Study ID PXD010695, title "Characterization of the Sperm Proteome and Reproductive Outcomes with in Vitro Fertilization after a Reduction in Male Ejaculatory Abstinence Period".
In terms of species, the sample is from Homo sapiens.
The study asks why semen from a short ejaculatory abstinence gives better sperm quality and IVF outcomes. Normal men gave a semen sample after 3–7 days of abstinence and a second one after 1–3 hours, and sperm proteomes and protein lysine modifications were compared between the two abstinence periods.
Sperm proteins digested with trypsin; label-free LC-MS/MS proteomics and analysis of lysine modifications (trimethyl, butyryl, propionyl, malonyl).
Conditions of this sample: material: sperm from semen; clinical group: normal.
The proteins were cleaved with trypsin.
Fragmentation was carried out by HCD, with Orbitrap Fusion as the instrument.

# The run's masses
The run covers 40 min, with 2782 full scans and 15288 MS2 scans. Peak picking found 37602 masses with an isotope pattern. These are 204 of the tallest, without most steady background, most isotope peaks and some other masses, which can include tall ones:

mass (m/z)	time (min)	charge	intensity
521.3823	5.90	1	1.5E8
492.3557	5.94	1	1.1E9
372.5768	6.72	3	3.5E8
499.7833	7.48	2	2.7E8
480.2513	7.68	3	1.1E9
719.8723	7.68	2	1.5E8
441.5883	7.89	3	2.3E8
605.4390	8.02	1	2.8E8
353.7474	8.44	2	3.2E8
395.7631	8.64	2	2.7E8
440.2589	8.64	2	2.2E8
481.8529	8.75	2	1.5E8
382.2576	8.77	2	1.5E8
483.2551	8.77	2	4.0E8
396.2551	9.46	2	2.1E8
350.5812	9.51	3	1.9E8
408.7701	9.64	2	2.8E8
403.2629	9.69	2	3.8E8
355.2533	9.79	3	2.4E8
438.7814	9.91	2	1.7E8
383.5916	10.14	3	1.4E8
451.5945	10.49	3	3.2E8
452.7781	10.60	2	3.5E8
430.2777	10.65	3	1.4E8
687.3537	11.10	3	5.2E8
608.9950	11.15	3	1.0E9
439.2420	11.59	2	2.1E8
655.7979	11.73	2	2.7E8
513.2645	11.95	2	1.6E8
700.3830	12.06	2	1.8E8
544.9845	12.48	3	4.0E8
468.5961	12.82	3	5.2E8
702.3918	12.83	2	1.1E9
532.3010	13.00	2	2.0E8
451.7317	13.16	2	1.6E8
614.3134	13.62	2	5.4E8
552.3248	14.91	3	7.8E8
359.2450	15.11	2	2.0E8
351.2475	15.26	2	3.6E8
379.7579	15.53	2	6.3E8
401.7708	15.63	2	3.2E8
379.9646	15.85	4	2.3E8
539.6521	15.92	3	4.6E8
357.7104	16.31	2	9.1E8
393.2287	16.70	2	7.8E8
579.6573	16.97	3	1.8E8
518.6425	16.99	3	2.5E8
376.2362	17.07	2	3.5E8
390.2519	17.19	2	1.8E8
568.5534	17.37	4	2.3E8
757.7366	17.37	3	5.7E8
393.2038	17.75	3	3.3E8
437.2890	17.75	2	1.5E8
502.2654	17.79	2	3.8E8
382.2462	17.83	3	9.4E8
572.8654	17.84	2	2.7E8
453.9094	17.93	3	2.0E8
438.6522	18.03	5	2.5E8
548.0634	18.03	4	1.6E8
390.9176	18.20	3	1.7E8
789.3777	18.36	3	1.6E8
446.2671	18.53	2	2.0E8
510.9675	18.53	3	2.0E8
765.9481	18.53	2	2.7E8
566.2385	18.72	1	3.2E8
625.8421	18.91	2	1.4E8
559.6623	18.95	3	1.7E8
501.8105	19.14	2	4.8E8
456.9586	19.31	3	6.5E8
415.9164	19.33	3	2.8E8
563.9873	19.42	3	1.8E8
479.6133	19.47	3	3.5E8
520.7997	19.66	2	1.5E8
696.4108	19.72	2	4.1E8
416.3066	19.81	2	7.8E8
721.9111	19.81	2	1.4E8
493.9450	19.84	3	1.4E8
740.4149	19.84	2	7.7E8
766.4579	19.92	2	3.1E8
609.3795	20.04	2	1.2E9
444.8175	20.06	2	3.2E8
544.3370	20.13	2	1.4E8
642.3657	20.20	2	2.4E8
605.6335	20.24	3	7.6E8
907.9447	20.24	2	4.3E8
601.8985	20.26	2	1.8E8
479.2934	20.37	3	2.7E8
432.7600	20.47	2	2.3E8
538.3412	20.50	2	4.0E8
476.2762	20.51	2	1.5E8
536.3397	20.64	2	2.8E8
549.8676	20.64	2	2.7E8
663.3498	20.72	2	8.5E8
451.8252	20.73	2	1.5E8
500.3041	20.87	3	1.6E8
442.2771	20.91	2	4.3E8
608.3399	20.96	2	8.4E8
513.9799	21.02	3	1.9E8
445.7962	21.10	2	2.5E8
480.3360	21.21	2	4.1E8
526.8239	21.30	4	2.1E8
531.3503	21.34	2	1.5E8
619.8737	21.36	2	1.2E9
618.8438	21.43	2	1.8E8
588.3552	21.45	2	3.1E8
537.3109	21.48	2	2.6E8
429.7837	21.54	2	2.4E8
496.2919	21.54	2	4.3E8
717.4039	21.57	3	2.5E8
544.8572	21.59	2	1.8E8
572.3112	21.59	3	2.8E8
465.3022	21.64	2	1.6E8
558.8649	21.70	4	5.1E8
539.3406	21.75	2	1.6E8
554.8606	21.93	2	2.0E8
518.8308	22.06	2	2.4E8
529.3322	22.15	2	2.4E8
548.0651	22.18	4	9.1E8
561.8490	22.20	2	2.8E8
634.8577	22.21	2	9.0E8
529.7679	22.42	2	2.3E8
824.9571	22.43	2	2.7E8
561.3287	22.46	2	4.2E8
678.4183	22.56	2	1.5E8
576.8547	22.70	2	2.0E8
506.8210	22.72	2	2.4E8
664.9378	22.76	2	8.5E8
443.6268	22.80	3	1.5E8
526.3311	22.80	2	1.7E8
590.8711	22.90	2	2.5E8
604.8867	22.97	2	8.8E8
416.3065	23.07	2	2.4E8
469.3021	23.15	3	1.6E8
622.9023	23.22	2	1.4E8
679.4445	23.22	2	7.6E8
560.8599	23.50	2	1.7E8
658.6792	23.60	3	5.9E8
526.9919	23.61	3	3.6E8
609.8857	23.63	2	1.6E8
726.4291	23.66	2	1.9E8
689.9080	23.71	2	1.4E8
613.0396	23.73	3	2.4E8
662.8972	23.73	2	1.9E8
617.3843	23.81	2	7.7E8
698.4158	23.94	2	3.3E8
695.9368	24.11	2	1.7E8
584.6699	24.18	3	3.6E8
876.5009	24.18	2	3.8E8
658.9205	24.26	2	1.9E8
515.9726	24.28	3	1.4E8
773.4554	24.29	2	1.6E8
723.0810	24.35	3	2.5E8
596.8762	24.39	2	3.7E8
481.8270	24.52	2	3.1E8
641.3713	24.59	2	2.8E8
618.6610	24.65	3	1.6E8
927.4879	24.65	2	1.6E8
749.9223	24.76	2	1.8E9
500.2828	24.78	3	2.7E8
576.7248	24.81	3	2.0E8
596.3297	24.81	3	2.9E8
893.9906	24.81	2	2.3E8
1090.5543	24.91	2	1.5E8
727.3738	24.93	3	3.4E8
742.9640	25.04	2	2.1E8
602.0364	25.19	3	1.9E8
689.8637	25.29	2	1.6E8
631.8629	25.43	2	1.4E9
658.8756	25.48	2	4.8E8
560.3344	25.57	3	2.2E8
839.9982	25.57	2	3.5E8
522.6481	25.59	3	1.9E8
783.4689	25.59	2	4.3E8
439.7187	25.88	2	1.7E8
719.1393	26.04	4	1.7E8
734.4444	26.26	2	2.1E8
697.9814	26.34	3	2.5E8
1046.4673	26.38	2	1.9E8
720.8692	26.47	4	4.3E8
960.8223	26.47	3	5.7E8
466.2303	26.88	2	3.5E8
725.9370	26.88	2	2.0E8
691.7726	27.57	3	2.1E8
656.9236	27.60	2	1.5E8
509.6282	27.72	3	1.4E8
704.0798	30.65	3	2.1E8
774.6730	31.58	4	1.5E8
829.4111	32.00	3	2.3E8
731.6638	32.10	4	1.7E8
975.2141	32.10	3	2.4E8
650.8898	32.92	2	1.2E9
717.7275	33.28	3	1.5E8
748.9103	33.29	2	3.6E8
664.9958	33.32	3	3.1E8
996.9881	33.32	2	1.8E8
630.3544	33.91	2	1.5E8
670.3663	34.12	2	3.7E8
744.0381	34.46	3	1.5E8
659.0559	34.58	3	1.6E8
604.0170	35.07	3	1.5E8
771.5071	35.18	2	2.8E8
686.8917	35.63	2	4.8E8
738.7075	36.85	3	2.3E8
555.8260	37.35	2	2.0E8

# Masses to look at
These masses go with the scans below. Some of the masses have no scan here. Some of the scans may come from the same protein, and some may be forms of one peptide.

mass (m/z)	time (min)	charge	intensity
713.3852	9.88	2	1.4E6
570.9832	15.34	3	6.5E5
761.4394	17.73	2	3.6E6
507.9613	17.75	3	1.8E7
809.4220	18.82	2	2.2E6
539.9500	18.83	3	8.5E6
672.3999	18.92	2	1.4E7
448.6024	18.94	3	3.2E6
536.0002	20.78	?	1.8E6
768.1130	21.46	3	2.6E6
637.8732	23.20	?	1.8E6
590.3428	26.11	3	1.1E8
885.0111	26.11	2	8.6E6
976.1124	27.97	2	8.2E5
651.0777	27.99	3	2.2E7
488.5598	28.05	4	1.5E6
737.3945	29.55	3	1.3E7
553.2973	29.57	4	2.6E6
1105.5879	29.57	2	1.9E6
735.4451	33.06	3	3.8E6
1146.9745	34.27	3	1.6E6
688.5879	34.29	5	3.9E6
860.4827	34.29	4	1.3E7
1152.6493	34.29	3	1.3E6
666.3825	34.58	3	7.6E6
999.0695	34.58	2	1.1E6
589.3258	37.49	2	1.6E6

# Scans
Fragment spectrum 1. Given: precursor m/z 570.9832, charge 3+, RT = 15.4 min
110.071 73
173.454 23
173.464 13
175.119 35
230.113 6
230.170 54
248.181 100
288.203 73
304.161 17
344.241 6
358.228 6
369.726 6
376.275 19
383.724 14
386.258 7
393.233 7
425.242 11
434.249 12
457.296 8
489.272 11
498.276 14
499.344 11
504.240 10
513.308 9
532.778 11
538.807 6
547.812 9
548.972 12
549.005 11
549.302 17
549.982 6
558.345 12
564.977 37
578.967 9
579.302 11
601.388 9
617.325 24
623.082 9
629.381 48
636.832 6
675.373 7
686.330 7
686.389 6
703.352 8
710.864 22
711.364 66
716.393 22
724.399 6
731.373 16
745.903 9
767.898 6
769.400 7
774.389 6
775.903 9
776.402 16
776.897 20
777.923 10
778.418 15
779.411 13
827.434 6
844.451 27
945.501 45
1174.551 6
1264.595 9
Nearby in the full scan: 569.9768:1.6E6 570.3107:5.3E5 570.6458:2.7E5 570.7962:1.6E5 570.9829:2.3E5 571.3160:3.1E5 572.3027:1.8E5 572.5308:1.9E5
Proposed peptides: {"(tmt)-AGVTAHTQVLAEER": 0.99}
Fragment ions: imm. H (110.071) | y(1)+ (175.119) | TQ internal (230.113) | intact tag (230.170) | y(2)+ (304.161) | b(2)+ (358.228) | b(6)++ (383.724) | b(7)-H2O++ (425.242) | b(7)++ (434.249) | b(3)+ (457.296) | b(8)-H2O++ (489.272) | b(8)++ (498.276) | y(4)+ (504.240) | y(9)-H2O++ (532.778) | b(9)-H2O++ (538.807) | b(9)++ (547.812) | b(4)+ (558.345) | prec-H2O+++ (564.977) | a(5)+ (601.388) | y(5)+ (617.325) | b(5)+ (629.381) | y(6)+ (716.393) | y(7)+ (844.451) | y(8)+ (945.501)

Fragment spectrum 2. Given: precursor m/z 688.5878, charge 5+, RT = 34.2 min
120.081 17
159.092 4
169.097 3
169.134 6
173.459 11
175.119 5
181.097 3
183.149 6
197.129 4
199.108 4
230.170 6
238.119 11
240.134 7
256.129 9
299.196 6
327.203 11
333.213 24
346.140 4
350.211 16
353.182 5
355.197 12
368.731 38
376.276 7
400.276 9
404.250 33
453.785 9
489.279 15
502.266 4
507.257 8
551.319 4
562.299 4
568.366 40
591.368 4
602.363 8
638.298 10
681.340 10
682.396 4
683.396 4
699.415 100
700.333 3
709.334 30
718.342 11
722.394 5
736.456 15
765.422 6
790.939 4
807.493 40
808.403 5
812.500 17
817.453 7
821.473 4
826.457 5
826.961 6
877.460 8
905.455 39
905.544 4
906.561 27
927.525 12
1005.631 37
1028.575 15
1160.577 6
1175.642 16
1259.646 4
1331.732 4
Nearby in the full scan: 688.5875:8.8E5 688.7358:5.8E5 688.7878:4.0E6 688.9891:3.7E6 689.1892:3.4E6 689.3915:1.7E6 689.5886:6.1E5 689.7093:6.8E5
Proposed peptides: {"(tmt)-VAPAPAAVVPPTGPGMAPVPTGVFTDIPISNIR": 0.99}
Fragment ions: imm. F (120.081) | AP internal (169.097) | VP-CO internal (169.134) | y(1)+ (175.119) | PT-H2O internal (181.097) | VP internal (197.129) | PT internal (199.108) | intact tag (230.170) | PTG-H2O internal (238.119) | APA internal (240.134) | PTG internal (256.129) | y(6)++ (350.211) | PPTG internal (353.182) | VPTG internal (355.197) | b(2)+ (400.276) | y(4)+ (489.279) | PTGVF internal (502.266) | PPTGPG internal (507.257) | PVPTGV internal (551.319) | b(4)+ (568.366) | y(5)+ (602.363) | y(6)+ (699.415) | b(6)+ (736.456) | y(14)++ (765.422) | b(7)+ (807.493) | y(7)+ (812.500) | b(8)+ (906.561) | y(8)+ (927.525) | b(9)+ (1005.631) | y(9)+ (1028.575) | y(10)+ (1175.642) | y(12)+ (1331.732)

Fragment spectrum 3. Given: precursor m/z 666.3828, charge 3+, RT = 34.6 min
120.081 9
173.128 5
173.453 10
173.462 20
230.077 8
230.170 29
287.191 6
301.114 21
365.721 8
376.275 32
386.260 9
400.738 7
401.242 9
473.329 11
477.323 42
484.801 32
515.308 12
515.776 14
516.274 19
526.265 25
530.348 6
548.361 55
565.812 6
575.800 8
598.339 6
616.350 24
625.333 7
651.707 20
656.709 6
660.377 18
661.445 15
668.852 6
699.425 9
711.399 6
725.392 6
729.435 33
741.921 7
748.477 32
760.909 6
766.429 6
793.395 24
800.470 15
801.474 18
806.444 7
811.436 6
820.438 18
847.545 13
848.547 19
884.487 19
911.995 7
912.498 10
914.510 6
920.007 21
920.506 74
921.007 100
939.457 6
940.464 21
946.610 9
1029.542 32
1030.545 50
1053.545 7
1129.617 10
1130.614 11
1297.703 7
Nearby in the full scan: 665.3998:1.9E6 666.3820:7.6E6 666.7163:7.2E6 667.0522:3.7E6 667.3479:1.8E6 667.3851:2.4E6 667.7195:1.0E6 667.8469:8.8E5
Proposed peptides: {"(tmt)-GVETIANDVVSLATK(tmt) plus a sodium ion in place of a proton (+21.982 Da), site not determined": 0.90}
Fragment ions: intact tag (230.170) | b(1)+ (287.191) | y(1)+ (376.275) | b(2)+ (386.260) | y(2)+ (477.323) | b(3)+ (515.308) | y(3)-H2O+ (530.348) | y(3)+ (548.361) | b(4)-H2O+ (598.339) | b(4)+ (616.350) | prec-H2O+++ (660.377) | y(4)+ (661.445) | b(5)+ (729.435) | y(12)++ (741.921) | y(5)+ (748.477) | b(6)+ (800.470) | y(13)++ (806.444) | y(6)+ (847.545) | b(7)+ (914.510) | y(7)+ (946.610)

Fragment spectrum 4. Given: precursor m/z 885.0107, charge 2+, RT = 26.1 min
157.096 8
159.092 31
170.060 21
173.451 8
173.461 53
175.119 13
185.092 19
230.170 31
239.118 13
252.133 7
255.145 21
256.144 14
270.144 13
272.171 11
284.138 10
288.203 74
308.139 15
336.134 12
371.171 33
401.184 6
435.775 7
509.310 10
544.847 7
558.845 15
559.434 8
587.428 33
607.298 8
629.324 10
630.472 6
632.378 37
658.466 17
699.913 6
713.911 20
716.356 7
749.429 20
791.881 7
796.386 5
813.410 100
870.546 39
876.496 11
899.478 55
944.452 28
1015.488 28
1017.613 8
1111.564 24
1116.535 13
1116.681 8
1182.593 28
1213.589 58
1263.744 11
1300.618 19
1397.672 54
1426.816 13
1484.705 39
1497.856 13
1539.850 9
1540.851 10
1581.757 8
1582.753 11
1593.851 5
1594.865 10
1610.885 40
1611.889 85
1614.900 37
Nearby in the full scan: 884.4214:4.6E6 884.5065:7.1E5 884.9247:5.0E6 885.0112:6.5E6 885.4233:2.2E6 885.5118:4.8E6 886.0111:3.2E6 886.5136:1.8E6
Proposed peptides: {"(tmt)-K(tmt)APDFVFYAPR": 0.99}
Fragment ions: y(1)+ (175.119) | intact tag (230.170) | y(2)-NH3+ (255.145) | y(2)+ (272.171) | b(5)++ (509.310) | b(6)++ (558.845) | a(1)+ (559.434) | b(1)+ (587.428) | a(2)+ (630.472) | b(7)++ (632.378) | b(2)+ (658.466) | b(8)++ (713.911) | b(9)++ (749.429) | b(4)+ (870.546) | prec-NH3++ (876.496) | y(7)+ (899.478) | b(5)+ (1017.613) | y(9)+ (1111.564) | b(6)+ (1116.681) | y(10)+ (1182.593) | b(7)+ (1263.744) | b(8)+ (1426.816) | b(9)+ (1497.856)

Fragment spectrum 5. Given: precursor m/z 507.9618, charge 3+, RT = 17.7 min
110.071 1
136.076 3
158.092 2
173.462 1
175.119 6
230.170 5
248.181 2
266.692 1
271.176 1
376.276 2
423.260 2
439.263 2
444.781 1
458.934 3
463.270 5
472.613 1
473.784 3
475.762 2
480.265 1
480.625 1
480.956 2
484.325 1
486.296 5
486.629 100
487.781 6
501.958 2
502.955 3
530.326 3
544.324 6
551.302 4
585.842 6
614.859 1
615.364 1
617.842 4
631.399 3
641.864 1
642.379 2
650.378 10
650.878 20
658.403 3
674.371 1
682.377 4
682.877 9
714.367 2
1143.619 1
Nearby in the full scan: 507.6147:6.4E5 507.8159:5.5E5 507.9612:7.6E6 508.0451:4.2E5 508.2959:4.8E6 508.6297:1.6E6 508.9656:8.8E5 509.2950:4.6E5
Proposed peptides: {"(tmt)-EK(tmt)EELM(ox)LR": 0.90}
Fragment ions: y(1)-NH3+ (158.092) | y(1)+ (175.119) | intact tag (230.170) | y(2)-NH3+ (271.176) | b(3)++ (423.260) | y(4)-CH4SO+ (484.325) | prec-CH4SO+++ (486.629) | b(4)++ (487.781) | prec-H2O+++ (501.958) | b(5)++ (544.324) | b(6)++ (617.842)

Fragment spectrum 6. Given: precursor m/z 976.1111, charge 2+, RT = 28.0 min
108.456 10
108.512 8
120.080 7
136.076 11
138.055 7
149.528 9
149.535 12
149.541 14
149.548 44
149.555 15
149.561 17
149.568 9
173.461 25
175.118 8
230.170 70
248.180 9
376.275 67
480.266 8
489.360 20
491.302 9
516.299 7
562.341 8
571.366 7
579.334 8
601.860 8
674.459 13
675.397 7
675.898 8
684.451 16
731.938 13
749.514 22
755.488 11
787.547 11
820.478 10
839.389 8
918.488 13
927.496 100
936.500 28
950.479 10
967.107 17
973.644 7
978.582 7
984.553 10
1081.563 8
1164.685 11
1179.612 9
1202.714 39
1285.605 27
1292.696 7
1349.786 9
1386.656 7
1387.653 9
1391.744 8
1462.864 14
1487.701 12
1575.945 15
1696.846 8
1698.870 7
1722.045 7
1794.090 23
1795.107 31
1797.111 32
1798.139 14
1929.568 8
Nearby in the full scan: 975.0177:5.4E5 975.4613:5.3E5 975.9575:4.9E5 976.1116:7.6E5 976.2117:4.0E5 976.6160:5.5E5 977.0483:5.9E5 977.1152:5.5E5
Proposed peptides: {"(tmt)-SK(tmt)ISVNDFIIK(tmt)": 0.99}
Fragment ions: imm. F (120.080) | intact tag (230.170) | y(1)+ (376.275) | y(2)+ (489.360) | b(7)++ (601.860) | b(2)+ (674.459) | b(8)++ (675.397) | b(8)++ M+1 (675.898) | b(9)++ (731.938) | y(4)+ (749.514) | b(3)+ (787.547) | prec-H2O++ (967.107) | b(5)+ (973.644) | y(6)+ (978.582) | y(8)+ (1164.685) | b(7)+ (1202.714) | b(8)+ (1349.786) | b(9)+ (1462.864) | b(10)+ (1575.945)

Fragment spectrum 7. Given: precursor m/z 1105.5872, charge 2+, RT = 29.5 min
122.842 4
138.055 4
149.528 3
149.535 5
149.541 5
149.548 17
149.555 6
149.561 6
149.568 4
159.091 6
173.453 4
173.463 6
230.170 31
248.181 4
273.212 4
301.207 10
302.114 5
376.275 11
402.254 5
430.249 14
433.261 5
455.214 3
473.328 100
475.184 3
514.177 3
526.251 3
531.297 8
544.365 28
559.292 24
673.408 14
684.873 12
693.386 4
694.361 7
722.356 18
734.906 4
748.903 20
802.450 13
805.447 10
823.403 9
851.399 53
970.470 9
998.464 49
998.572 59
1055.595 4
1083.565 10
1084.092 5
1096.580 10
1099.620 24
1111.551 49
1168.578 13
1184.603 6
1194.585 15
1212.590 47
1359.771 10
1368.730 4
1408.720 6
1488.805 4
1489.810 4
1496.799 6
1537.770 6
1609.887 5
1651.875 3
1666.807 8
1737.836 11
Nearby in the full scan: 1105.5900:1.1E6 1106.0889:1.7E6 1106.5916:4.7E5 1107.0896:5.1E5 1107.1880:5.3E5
Proposed peptides: {"(tmt)-AEEYEFLTPVEEAPK(tmt)": 0.99}
Fragment ions: intact tag (230.170) | a(1)+ (273.212) | b(1)+ (301.207) | y(1)+ (376.275) | a(2)+ (402.254) | b(2)+ (430.249) | PVEE internal (455.214) | y(2)+ (473.328) | PVEEA internal (526.251) | a(3)+ (531.297) | y(3)+ (544.365) | b(3)+ (559.292) | y(4)+ (673.408) | a(4)+ (694.361) | b(4)+ (722.356) | y(5)+ (802.450) | a(5)+ (823.403) | b(5)+ (851.399) | a(6)+ (970.470) | b(6)+ (998.464) | y(7)+ (998.572) | prec-H2O++ (1096.580) | y(8)+ (1099.620) | b(7)+ (1111.551) | a(8)+ (1184.603) | b(8)-H2O+ (1194.585) | b(8)+ (1212.590) | y(10)+ (1359.771) | b(10)+ (1408.720) | y(11)+ (1488.805) | y(11)+ M+1 (1489.810) | b(11)+ (1537.770) | y(12)+ (1651.875) | b(12)+ (1666.807) | b(13)+ (1737.836)

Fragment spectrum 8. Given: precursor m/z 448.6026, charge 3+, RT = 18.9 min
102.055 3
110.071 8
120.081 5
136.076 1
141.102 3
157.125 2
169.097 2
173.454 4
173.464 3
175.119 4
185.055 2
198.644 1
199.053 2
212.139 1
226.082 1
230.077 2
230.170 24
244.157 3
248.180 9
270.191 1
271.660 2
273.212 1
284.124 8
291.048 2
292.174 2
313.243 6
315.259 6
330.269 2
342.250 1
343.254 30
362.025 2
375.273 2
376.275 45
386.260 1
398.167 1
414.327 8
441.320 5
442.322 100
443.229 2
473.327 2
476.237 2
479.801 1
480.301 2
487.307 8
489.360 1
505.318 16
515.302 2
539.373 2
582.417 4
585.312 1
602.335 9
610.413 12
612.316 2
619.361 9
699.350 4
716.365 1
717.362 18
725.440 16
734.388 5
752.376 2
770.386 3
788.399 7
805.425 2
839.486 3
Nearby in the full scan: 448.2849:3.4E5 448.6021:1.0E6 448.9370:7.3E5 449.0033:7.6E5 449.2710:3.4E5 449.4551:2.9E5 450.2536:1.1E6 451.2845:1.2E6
Proposed peptides: {"(tmt)-LVPADNEK(tmt)": 0.99}
Fragment ions: imm. E (102.055) | PA-CO internal (141.102) | PA internal (169.097) | DN internal (230.077) | intact tag (230.170) | y(2)-H2O++ (244.157) | PAD internal (284.124) | a(1)+ (315.259) | b(1)+ (343.254) | y(1)+ (376.275) | PADN internal (398.167) | a(2)+ (414.327) | b(2)+ (442.322) | y(6)-NH3++ (443.229) | y(2)-H2O+ (487.307) | y(2)+ (505.318) | b(3)+ (539.373) | a(4)+ (582.417) | y(3)-NH3+ (602.335) | b(4)+ (610.413) | y(3)+ (619.361) | y(4)-NH3+ (717.362) | b(5)+ (725.440) | y(4)+ (734.388) | y(5)-NH3+ (788.399) | y(5)+ (805.425) | b(6)+ (839.486)

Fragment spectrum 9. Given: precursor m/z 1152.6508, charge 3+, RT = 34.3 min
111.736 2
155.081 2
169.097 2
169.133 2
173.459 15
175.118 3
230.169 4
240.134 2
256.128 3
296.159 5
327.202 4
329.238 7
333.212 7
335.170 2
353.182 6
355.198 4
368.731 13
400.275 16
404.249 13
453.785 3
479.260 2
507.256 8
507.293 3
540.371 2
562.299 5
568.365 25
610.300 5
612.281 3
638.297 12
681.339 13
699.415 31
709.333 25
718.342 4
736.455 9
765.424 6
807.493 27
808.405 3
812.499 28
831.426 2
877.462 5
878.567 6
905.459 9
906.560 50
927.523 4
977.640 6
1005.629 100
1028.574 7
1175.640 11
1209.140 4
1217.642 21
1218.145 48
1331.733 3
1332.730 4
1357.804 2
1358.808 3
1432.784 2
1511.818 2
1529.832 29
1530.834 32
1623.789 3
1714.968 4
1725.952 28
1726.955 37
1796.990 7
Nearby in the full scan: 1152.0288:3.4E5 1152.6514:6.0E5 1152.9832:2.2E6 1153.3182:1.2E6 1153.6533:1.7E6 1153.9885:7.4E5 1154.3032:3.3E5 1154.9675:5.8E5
Proposed peptides: {"(tmt)-VAPAPAAVVPPTGPGM(ox)APVPTGVFTDIPISNIR with an M+1 precursor": 0.60, "(tmt)-VAPAPAAVVPPTGP(ox)GMAPVPTGVFTDIPISNIR with an M+1 precursor": 0.30}
Fragment ions for the first candidate: GP internal (155.081) | AP internal (169.097) | y(1)+ (175.118) | intact tag (230.169) | APA internal (240.134) | PTG internal (256.128) | PPT internal (296.159) | b(1)+ (329.238) | PPTG internal (353.182) | VPTG internal (355.198) | b(2)+ (400.275) | PPTGPG internal (507.256) | PAPAAV internal (507.293) | a(4)+ (540.371) | b(4)+ (568.365) | y(6)+ (699.415) | b(6)+ (736.455) | y(14)++ (765.424) | b(7)+ (807.493) | y(7)+ (812.499) | a(8)+ (878.567) | b(8)+ (906.560) | y(8)+ (927.523) | a(9)+ (977.640) | b(9)+ (1005.629) | y(9)+ (1028.574) | y(10)+ (1175.640) | y(12)+ (1331.733) | y(12)+ M+1 (1332.730) | b(13)+ (1357.804) | b(13)+ M+1 (1358.808) | y(13)+ (1432.784) | y(14)-H2O+ (1511.818) | y(14)+ (1529.832) | y(14)+ M+1 (1530.834) | y(16)+ (1725.952) | y(16)+ M+1 (1726.955) | y(17)+ (1796.990)

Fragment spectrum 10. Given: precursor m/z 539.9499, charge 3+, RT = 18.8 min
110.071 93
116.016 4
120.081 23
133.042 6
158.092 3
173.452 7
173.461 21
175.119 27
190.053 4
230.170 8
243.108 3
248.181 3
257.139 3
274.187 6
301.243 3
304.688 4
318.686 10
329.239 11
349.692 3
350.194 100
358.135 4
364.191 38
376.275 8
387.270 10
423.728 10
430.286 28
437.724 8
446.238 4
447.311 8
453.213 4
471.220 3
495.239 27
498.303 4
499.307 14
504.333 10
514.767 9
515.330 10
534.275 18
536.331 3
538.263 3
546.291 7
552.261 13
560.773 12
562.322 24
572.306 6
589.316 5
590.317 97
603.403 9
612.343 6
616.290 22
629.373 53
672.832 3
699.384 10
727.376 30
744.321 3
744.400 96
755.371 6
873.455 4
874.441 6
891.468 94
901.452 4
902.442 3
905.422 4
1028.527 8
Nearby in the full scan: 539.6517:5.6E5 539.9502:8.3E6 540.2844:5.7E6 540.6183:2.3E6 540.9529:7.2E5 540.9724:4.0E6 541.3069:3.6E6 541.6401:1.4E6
Proposed peptides: {"(tmt)-VTC(cam)HFDNQLVR": 0.99}
Fragment ions: imm. H (110.071) | imm. F (120.081) | imm. C(cam) (133.042) | y(1)-NH3+ (158.092) | y(1)+ (175.119) | intact tag (230.170) | NQ internal (243.108) | y(2)+ (274.187) | a(1)+ (301.243) | b(1)+ (329.239) | DNQ internal (358.135) | b(4)++ (364.191) | y(3)+ (387.270) | b(2)+ (430.286) | b(5)++ (437.724) | y(7)++ (446.238) | DNQL internal (471.220) | b(6)++ (495.239) | y(4)-NH3+ (498.303) | y(8)++ (514.767) | y(4)+ (515.330) | prec-NH3+++ (534.275) | b(7)++ (552.261) | a(3)+ (562.322) | b(3)-H2O+ (572.306) | b(3)+ (590.317) | y(5)-NH3+ (612.343) | b(8)++ (616.290) | y(5)+ (629.373) | b(9)++ (672.832) | a(4)+ (699.384) | b(4)+ (727.376) | y(6)+ (744.400) | y(7)-H2O+ (873.455) | b(5)+ (874.441) | y(7)+ (891.468) | y(8)+ (1028.527)

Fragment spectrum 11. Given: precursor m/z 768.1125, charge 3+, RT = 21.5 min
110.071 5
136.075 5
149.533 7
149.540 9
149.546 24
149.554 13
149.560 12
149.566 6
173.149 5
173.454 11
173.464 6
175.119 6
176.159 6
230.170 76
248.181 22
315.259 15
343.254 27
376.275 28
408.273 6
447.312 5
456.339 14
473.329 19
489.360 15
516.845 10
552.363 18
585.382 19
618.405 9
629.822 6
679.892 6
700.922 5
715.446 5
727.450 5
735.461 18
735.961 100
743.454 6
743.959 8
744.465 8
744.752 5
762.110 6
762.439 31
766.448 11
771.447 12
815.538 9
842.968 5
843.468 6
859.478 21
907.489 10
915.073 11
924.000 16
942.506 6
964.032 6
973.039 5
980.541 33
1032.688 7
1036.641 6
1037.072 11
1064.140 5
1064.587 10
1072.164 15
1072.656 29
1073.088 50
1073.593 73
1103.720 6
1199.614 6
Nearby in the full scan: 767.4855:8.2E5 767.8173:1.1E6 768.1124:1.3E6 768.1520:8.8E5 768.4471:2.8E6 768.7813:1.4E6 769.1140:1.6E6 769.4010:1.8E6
Proposed peptides: {"(tmt)-ILEGEGNQEAGK(tmt)ELK(tmt)": 0.99}
Fragment ions: intact tag (230.170) | a(1)+ (315.259) | b(1)+ (343.254) | y(1)+ (376.275) | b(2)+ (456.339) | y(2)+ (489.360) | y(5)++ (516.845) | y(6)++ (552.363) | b(3)+ (585.382) | y(3)+ (618.405) | a(5)+ (743.454) | prec-H2O+++ (762.110) | prec-NH3+++ (762.439) | y(10)++ (766.448) | b(5)+ (771.447) | b(12)++ (842.968) | b(12)++ M+1 (843.468) | y(12)++ (859.478) | b(13)++ (907.489) | y(13)++ (924.000) | b(7)+ (942.506) | b(14)++ (964.032) | y(14)++ (980.541) | y(5)+ (1032.688) | y(6)+ (1103.720) | b(9)+ (1199.614)

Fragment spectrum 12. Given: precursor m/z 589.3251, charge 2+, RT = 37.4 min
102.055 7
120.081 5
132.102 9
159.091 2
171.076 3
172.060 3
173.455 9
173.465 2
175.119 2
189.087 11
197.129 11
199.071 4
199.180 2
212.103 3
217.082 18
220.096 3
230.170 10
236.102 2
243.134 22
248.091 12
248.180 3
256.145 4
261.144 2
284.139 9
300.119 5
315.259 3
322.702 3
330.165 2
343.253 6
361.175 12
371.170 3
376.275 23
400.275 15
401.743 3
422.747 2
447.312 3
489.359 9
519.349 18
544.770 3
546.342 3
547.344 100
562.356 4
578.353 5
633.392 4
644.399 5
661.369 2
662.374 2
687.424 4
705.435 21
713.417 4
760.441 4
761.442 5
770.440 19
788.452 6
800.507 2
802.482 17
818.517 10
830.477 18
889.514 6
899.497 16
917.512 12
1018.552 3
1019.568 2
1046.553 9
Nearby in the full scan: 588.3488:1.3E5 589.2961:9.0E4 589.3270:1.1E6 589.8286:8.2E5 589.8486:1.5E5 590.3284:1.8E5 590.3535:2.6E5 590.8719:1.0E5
Proposed peptides: {"(tmt)-IGFPWSEI": 0.99}
Fragment ions: imm. E (102.055) | imm. F (120.081) | y(1)+ (132.102) | imm. W (159.091) | SE-CO internal (189.087) | SE-H2O internal (199.071) | SE internal (217.082) | intact tag (230.170) | y(2)-H2O+ (243.134) | PW-CO internal (256.145) | y(2)+ (261.144) | PW internal (284.139) | a(1)+ (315.259) | y(3)-H2O+ (330.165) | b(1)+ (343.253) | PWS internal (371.170) | b(2)+ (400.275) | a(3)+ (519.349) | b(3)+ (547.344) | b(4)+ (644.399) | a(5)+ (802.482) | b(5)+ (830.477) | a(6)+ (889.514) | b(6)-H2O+ (899.497) | b(6)+ (917.512) | a(7)+ (1018.552) | b(7)+ (1046.553)

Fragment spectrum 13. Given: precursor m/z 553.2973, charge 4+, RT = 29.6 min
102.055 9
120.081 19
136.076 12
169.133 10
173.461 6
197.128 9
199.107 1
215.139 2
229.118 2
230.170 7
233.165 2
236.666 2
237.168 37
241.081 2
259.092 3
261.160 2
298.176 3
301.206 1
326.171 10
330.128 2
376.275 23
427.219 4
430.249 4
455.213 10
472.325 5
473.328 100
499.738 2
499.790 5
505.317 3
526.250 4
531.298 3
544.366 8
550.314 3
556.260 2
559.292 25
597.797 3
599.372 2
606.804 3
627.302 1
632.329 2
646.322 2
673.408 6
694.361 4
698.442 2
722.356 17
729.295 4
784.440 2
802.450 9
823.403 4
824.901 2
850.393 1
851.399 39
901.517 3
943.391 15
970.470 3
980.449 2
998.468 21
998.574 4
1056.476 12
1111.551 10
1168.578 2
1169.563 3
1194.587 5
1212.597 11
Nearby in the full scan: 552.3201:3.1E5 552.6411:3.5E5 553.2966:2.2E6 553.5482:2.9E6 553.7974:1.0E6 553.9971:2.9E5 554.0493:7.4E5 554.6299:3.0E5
The same neutral mass as scan 7, in a different charge state and at about the same time. Shared peaks include scan 7's b(7)+, b(8)+, y(1)+, y(2)+, y(3)+, y(4)+, y(5)+ and y(7)+.
Proposed peptides: {"(tmt)-AEEYEFLTPVEEAPK(tmt)": 0.99}
Fragment ions: imm. E (102.055) | imm. F (120.081) | imm. Y (136.076) | PV-CO internal (169.133) | PV internal (197.128) | TP internal (199.107) | LT internal (215.139) | VE internal (229.118) | intact tag (230.170) | FL-CO internal (233.165) | y(2)++ (237.168) | EE-H2O internal (241.081) | EE internal (259.092) | FL internal (261.160) | TPV internal (298.176) | b(1)+ (301.206) | PVE internal (326.171) | EEA internal (330.128) | y(1)+ (376.275) | TPVE internal (427.219) | b(2)+ (430.249) | PVEE internal (455.213) | y(2)+ (473.328) | y(7)++ (499.790) | PVEEA internal (526.250) | a(3)+ (531.298) | y(3)+ (544.366) | y(8)++ (550.314) | b(3)+ (559.292) | y(4)+ (673.408) | a(4)+ (694.361) | b(4)+ (722.356) | y(5)-H2O+ (784.440) | y(5)+ (802.450) | a(5)+ (823.403) | b(5)+ (851.399) | y(6)+ (901.517) | a(6)+ (970.470) | b(6)-H2O+ (980.449) | b(6)+ (998.468) | y(7)+ (998.574) | b(7)+ (1111.551) | b(8)-H2O+ (1194.587) | b(8)+ (1212.597)

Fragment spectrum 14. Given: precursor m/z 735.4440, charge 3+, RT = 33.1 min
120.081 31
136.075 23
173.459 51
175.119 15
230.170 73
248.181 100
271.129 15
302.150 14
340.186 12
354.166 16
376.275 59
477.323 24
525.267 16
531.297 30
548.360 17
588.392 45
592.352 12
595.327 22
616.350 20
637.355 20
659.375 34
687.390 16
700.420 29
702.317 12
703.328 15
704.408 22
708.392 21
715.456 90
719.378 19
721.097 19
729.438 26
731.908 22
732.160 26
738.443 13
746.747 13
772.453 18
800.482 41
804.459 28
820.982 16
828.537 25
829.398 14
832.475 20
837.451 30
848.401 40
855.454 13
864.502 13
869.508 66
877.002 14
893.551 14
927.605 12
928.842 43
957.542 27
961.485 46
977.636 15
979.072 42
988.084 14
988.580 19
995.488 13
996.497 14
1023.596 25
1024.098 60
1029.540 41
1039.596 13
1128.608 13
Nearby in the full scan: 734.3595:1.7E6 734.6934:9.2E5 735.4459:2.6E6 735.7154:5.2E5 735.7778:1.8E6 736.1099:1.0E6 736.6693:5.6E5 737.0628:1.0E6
Proposed peptides: {"(tmt)-GVETIANDVVSLATK(tmt)AR with an M+2 precursor": 0.50}
Fragment ions: y(1)+ (175.119) | intact tag (230.170) | b(4)+ (616.350) | b(5)+ (729.438) | b(15)++ (979.072) | b(8)+ (1029.540) | b(9)+ (1128.608)

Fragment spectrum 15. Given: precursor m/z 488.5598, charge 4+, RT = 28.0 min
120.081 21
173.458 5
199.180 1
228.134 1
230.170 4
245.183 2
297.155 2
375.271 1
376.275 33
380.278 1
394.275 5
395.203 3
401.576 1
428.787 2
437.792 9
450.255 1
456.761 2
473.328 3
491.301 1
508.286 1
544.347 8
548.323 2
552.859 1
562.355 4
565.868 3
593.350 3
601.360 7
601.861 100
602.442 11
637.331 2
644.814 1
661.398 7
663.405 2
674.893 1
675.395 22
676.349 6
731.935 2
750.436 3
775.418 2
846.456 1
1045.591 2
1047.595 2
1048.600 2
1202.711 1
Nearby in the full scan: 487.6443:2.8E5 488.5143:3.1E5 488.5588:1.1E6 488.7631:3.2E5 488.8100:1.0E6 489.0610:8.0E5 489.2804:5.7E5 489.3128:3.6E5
The same neutral mass as scan 6, at another charge and at about the same time. The peaks in common include that scan's b(7)+, b(7)++, b(8)++, b(9)++ and y(1)+.
Proposed peptides: {"(tmt)-SK(tmt)ISVNDFIIK(tmt)": 0.99}
Fragment ions: imm. F (120.081) | intact tag (230.170) | y(2)++ (245.183) | y(1)+ (376.275) | b(3)++ (394.275) | b(4)-H2O++ (428.787) | b(4)++ (437.792) | b(6)++ (544.347) | b(7)-NH3++ (593.350) | b(7)++ (601.861) | y(3)+ (602.442) | b(8)++ (675.395) | b(9)++ (731.935) | b(7)+ (1202.711)

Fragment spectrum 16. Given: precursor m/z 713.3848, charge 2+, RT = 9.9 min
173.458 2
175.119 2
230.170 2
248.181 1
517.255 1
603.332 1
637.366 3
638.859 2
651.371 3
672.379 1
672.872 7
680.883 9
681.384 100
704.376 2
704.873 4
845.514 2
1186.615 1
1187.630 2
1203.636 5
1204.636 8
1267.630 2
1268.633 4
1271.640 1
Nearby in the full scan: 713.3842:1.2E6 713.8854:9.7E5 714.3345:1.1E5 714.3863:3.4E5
Proposed peptides: {"(tmt)-EK(tmt)EQMM(ox)R": 0.45, "(tmt)-EK(tmt)EQM(ox)MR": 0.45}
Fragment ions for the first candidate: y(1)+ (175.119) | intact tag (230.170) | y(4)-CH4SO+ (517.255) | prec-CH4SO++ (681.384) | prec-H2O++ (704.376) | prec-NH3++ (704.873) | b(3)+ (845.514)

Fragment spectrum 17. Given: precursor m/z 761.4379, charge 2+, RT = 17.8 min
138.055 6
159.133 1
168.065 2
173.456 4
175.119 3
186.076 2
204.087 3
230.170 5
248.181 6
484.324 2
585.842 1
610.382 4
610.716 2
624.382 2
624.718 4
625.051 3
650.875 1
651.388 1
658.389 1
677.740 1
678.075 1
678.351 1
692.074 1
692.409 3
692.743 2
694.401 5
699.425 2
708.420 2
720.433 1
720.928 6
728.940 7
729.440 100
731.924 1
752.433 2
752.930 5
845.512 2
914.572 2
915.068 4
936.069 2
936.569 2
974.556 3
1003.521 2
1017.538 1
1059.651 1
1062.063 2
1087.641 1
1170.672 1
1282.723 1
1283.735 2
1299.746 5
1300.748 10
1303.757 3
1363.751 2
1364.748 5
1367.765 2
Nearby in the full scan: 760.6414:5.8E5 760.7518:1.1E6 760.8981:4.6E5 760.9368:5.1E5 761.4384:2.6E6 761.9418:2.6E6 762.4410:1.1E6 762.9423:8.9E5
Proposed peptides: {"(tmt)-EK(tmt)EELM(ox)LR": 0.90}
Fragment ions: y(1)+ (175.119) | intact tag (230.170) | y(4)-CH4SO+ (484.324) | prec-CH4SO++ (729.440) | prec-H2O++ (752.433) | prec-NH3++ (752.930) | b(3)+ (845.512) | b(4)+ (974.556) | a(5)+ (1059.651) | b(5)+ (1087.641) | b(6)-CH4SO+ (1170.672)

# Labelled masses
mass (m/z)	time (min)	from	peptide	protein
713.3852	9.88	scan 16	(tmt)-EK(tmt)EQMM(ox)R (site uncertain)	EZR
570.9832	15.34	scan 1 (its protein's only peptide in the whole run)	(tmt)-AGVTAHTQVLAEER	SEMA3B (rests on one peptide)
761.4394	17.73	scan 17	(tmt)-EK(tmt)EELM(ox)LR	EZR
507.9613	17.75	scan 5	(tmt)-EK(tmt)EELM(ox)LR	EZR
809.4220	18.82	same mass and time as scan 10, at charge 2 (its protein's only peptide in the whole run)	(tmt)-VTC(cam)HFDNQLVR	ODAD1 (rests on one peptide)
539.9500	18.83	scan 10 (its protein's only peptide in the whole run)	(tmt)-VTC(cam)HFDNQLVR	ODAD1 (rests on one peptide)
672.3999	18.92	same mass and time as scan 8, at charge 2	(tmt)-LVPADNEK(tmt)	DLAT
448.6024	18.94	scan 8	(tmt)-LVPADNEK(tmt)	DLAT
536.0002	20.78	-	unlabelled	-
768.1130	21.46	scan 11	(tmt)-ILEGEGNQEAGK(tmt)ELK(tmt)	QRICH2
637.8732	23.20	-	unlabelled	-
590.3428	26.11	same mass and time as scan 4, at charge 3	(tmt)-K(tmt)APDFVFYAPR	EZR (or a close relative)
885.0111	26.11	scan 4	(tmt)-K(tmt)APDFVFYAPR	EZR (or a close relative)
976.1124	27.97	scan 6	(tmt)-SK(tmt)ISVNDFIIK(tmt)	DLAT
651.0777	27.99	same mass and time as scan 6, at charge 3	(tmt)-SK(tmt)ISVNDFIIK(tmt)	DLAT
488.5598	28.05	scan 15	(tmt)-SK(tmt)ISVNDFIIK(tmt)	DLAT
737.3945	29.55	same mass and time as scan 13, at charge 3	(tmt)-AEEYEFLTPVEEAPK(tmt)	ARHGDIA
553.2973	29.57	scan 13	(tmt)-AEEYEFLTPVEEAPK(tmt)	ARHGDIA
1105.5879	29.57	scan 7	(tmt)-AEEYEFLTPVEEAPK(tmt)	ARHGDIA
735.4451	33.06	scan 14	(tmt)-GVETIANDVVSLATK(tmt)AR with an M+2 precursor (only a guess)	DLAT, if the peptide is right
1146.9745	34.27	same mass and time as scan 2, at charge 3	(tmt)-VAPAPAAVVPPTGPGMAPVPTGVFTDIPISNIR	DLAT
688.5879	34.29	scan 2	(tmt)-VAPAPAAVVPPTGPGMAPVPTGVFTDIPISNIR	DLAT
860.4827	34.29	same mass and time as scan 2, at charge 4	(tmt)-VAPAPAAVVPPTGPGMAPVPTGVFTDIPISNIR	DLAT
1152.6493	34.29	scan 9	(tmt)-VAPAPAAVVPPTGPGM(ox)APVPTGVFTDIPISNIR with an M+1 precursor (site uncertain)	DLAT
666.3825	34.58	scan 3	(tmt)-GVETIANDVVSLATK(tmt) with a sodium ion in place of a proton (+21.982 Da); the site is not settled	DLAT
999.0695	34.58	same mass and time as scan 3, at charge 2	(tmt)-GVETIANDVVSLATK(tmt) with a sodium ion in place of a proton (+21.982 Da) (unlocalised)	DLAT
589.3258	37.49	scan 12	(tmt)-IGFPWSEI	EZR (or a close relative)

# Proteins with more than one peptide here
- Scans 2, 3, 6, 8, 9 and 15: 4 peptides of Dihydrolipoyllysine-residue acetyltransferase component of pyruvate dehydrogenase complex, mitochondrial (DLAT, P10515). These scans cover residues 397-429, 472-482, 533-547 and 597-604 of its 647 residues. Scan 14 may belong here too.
- Scans 4, 5, 12, 16 and 17: 4 peptides of Ezrin (EZR, P15311). These scans cover residues 238-245, 263-273 and 336-350 of its 586 residues. 2 of the peptides could also come from a close relative.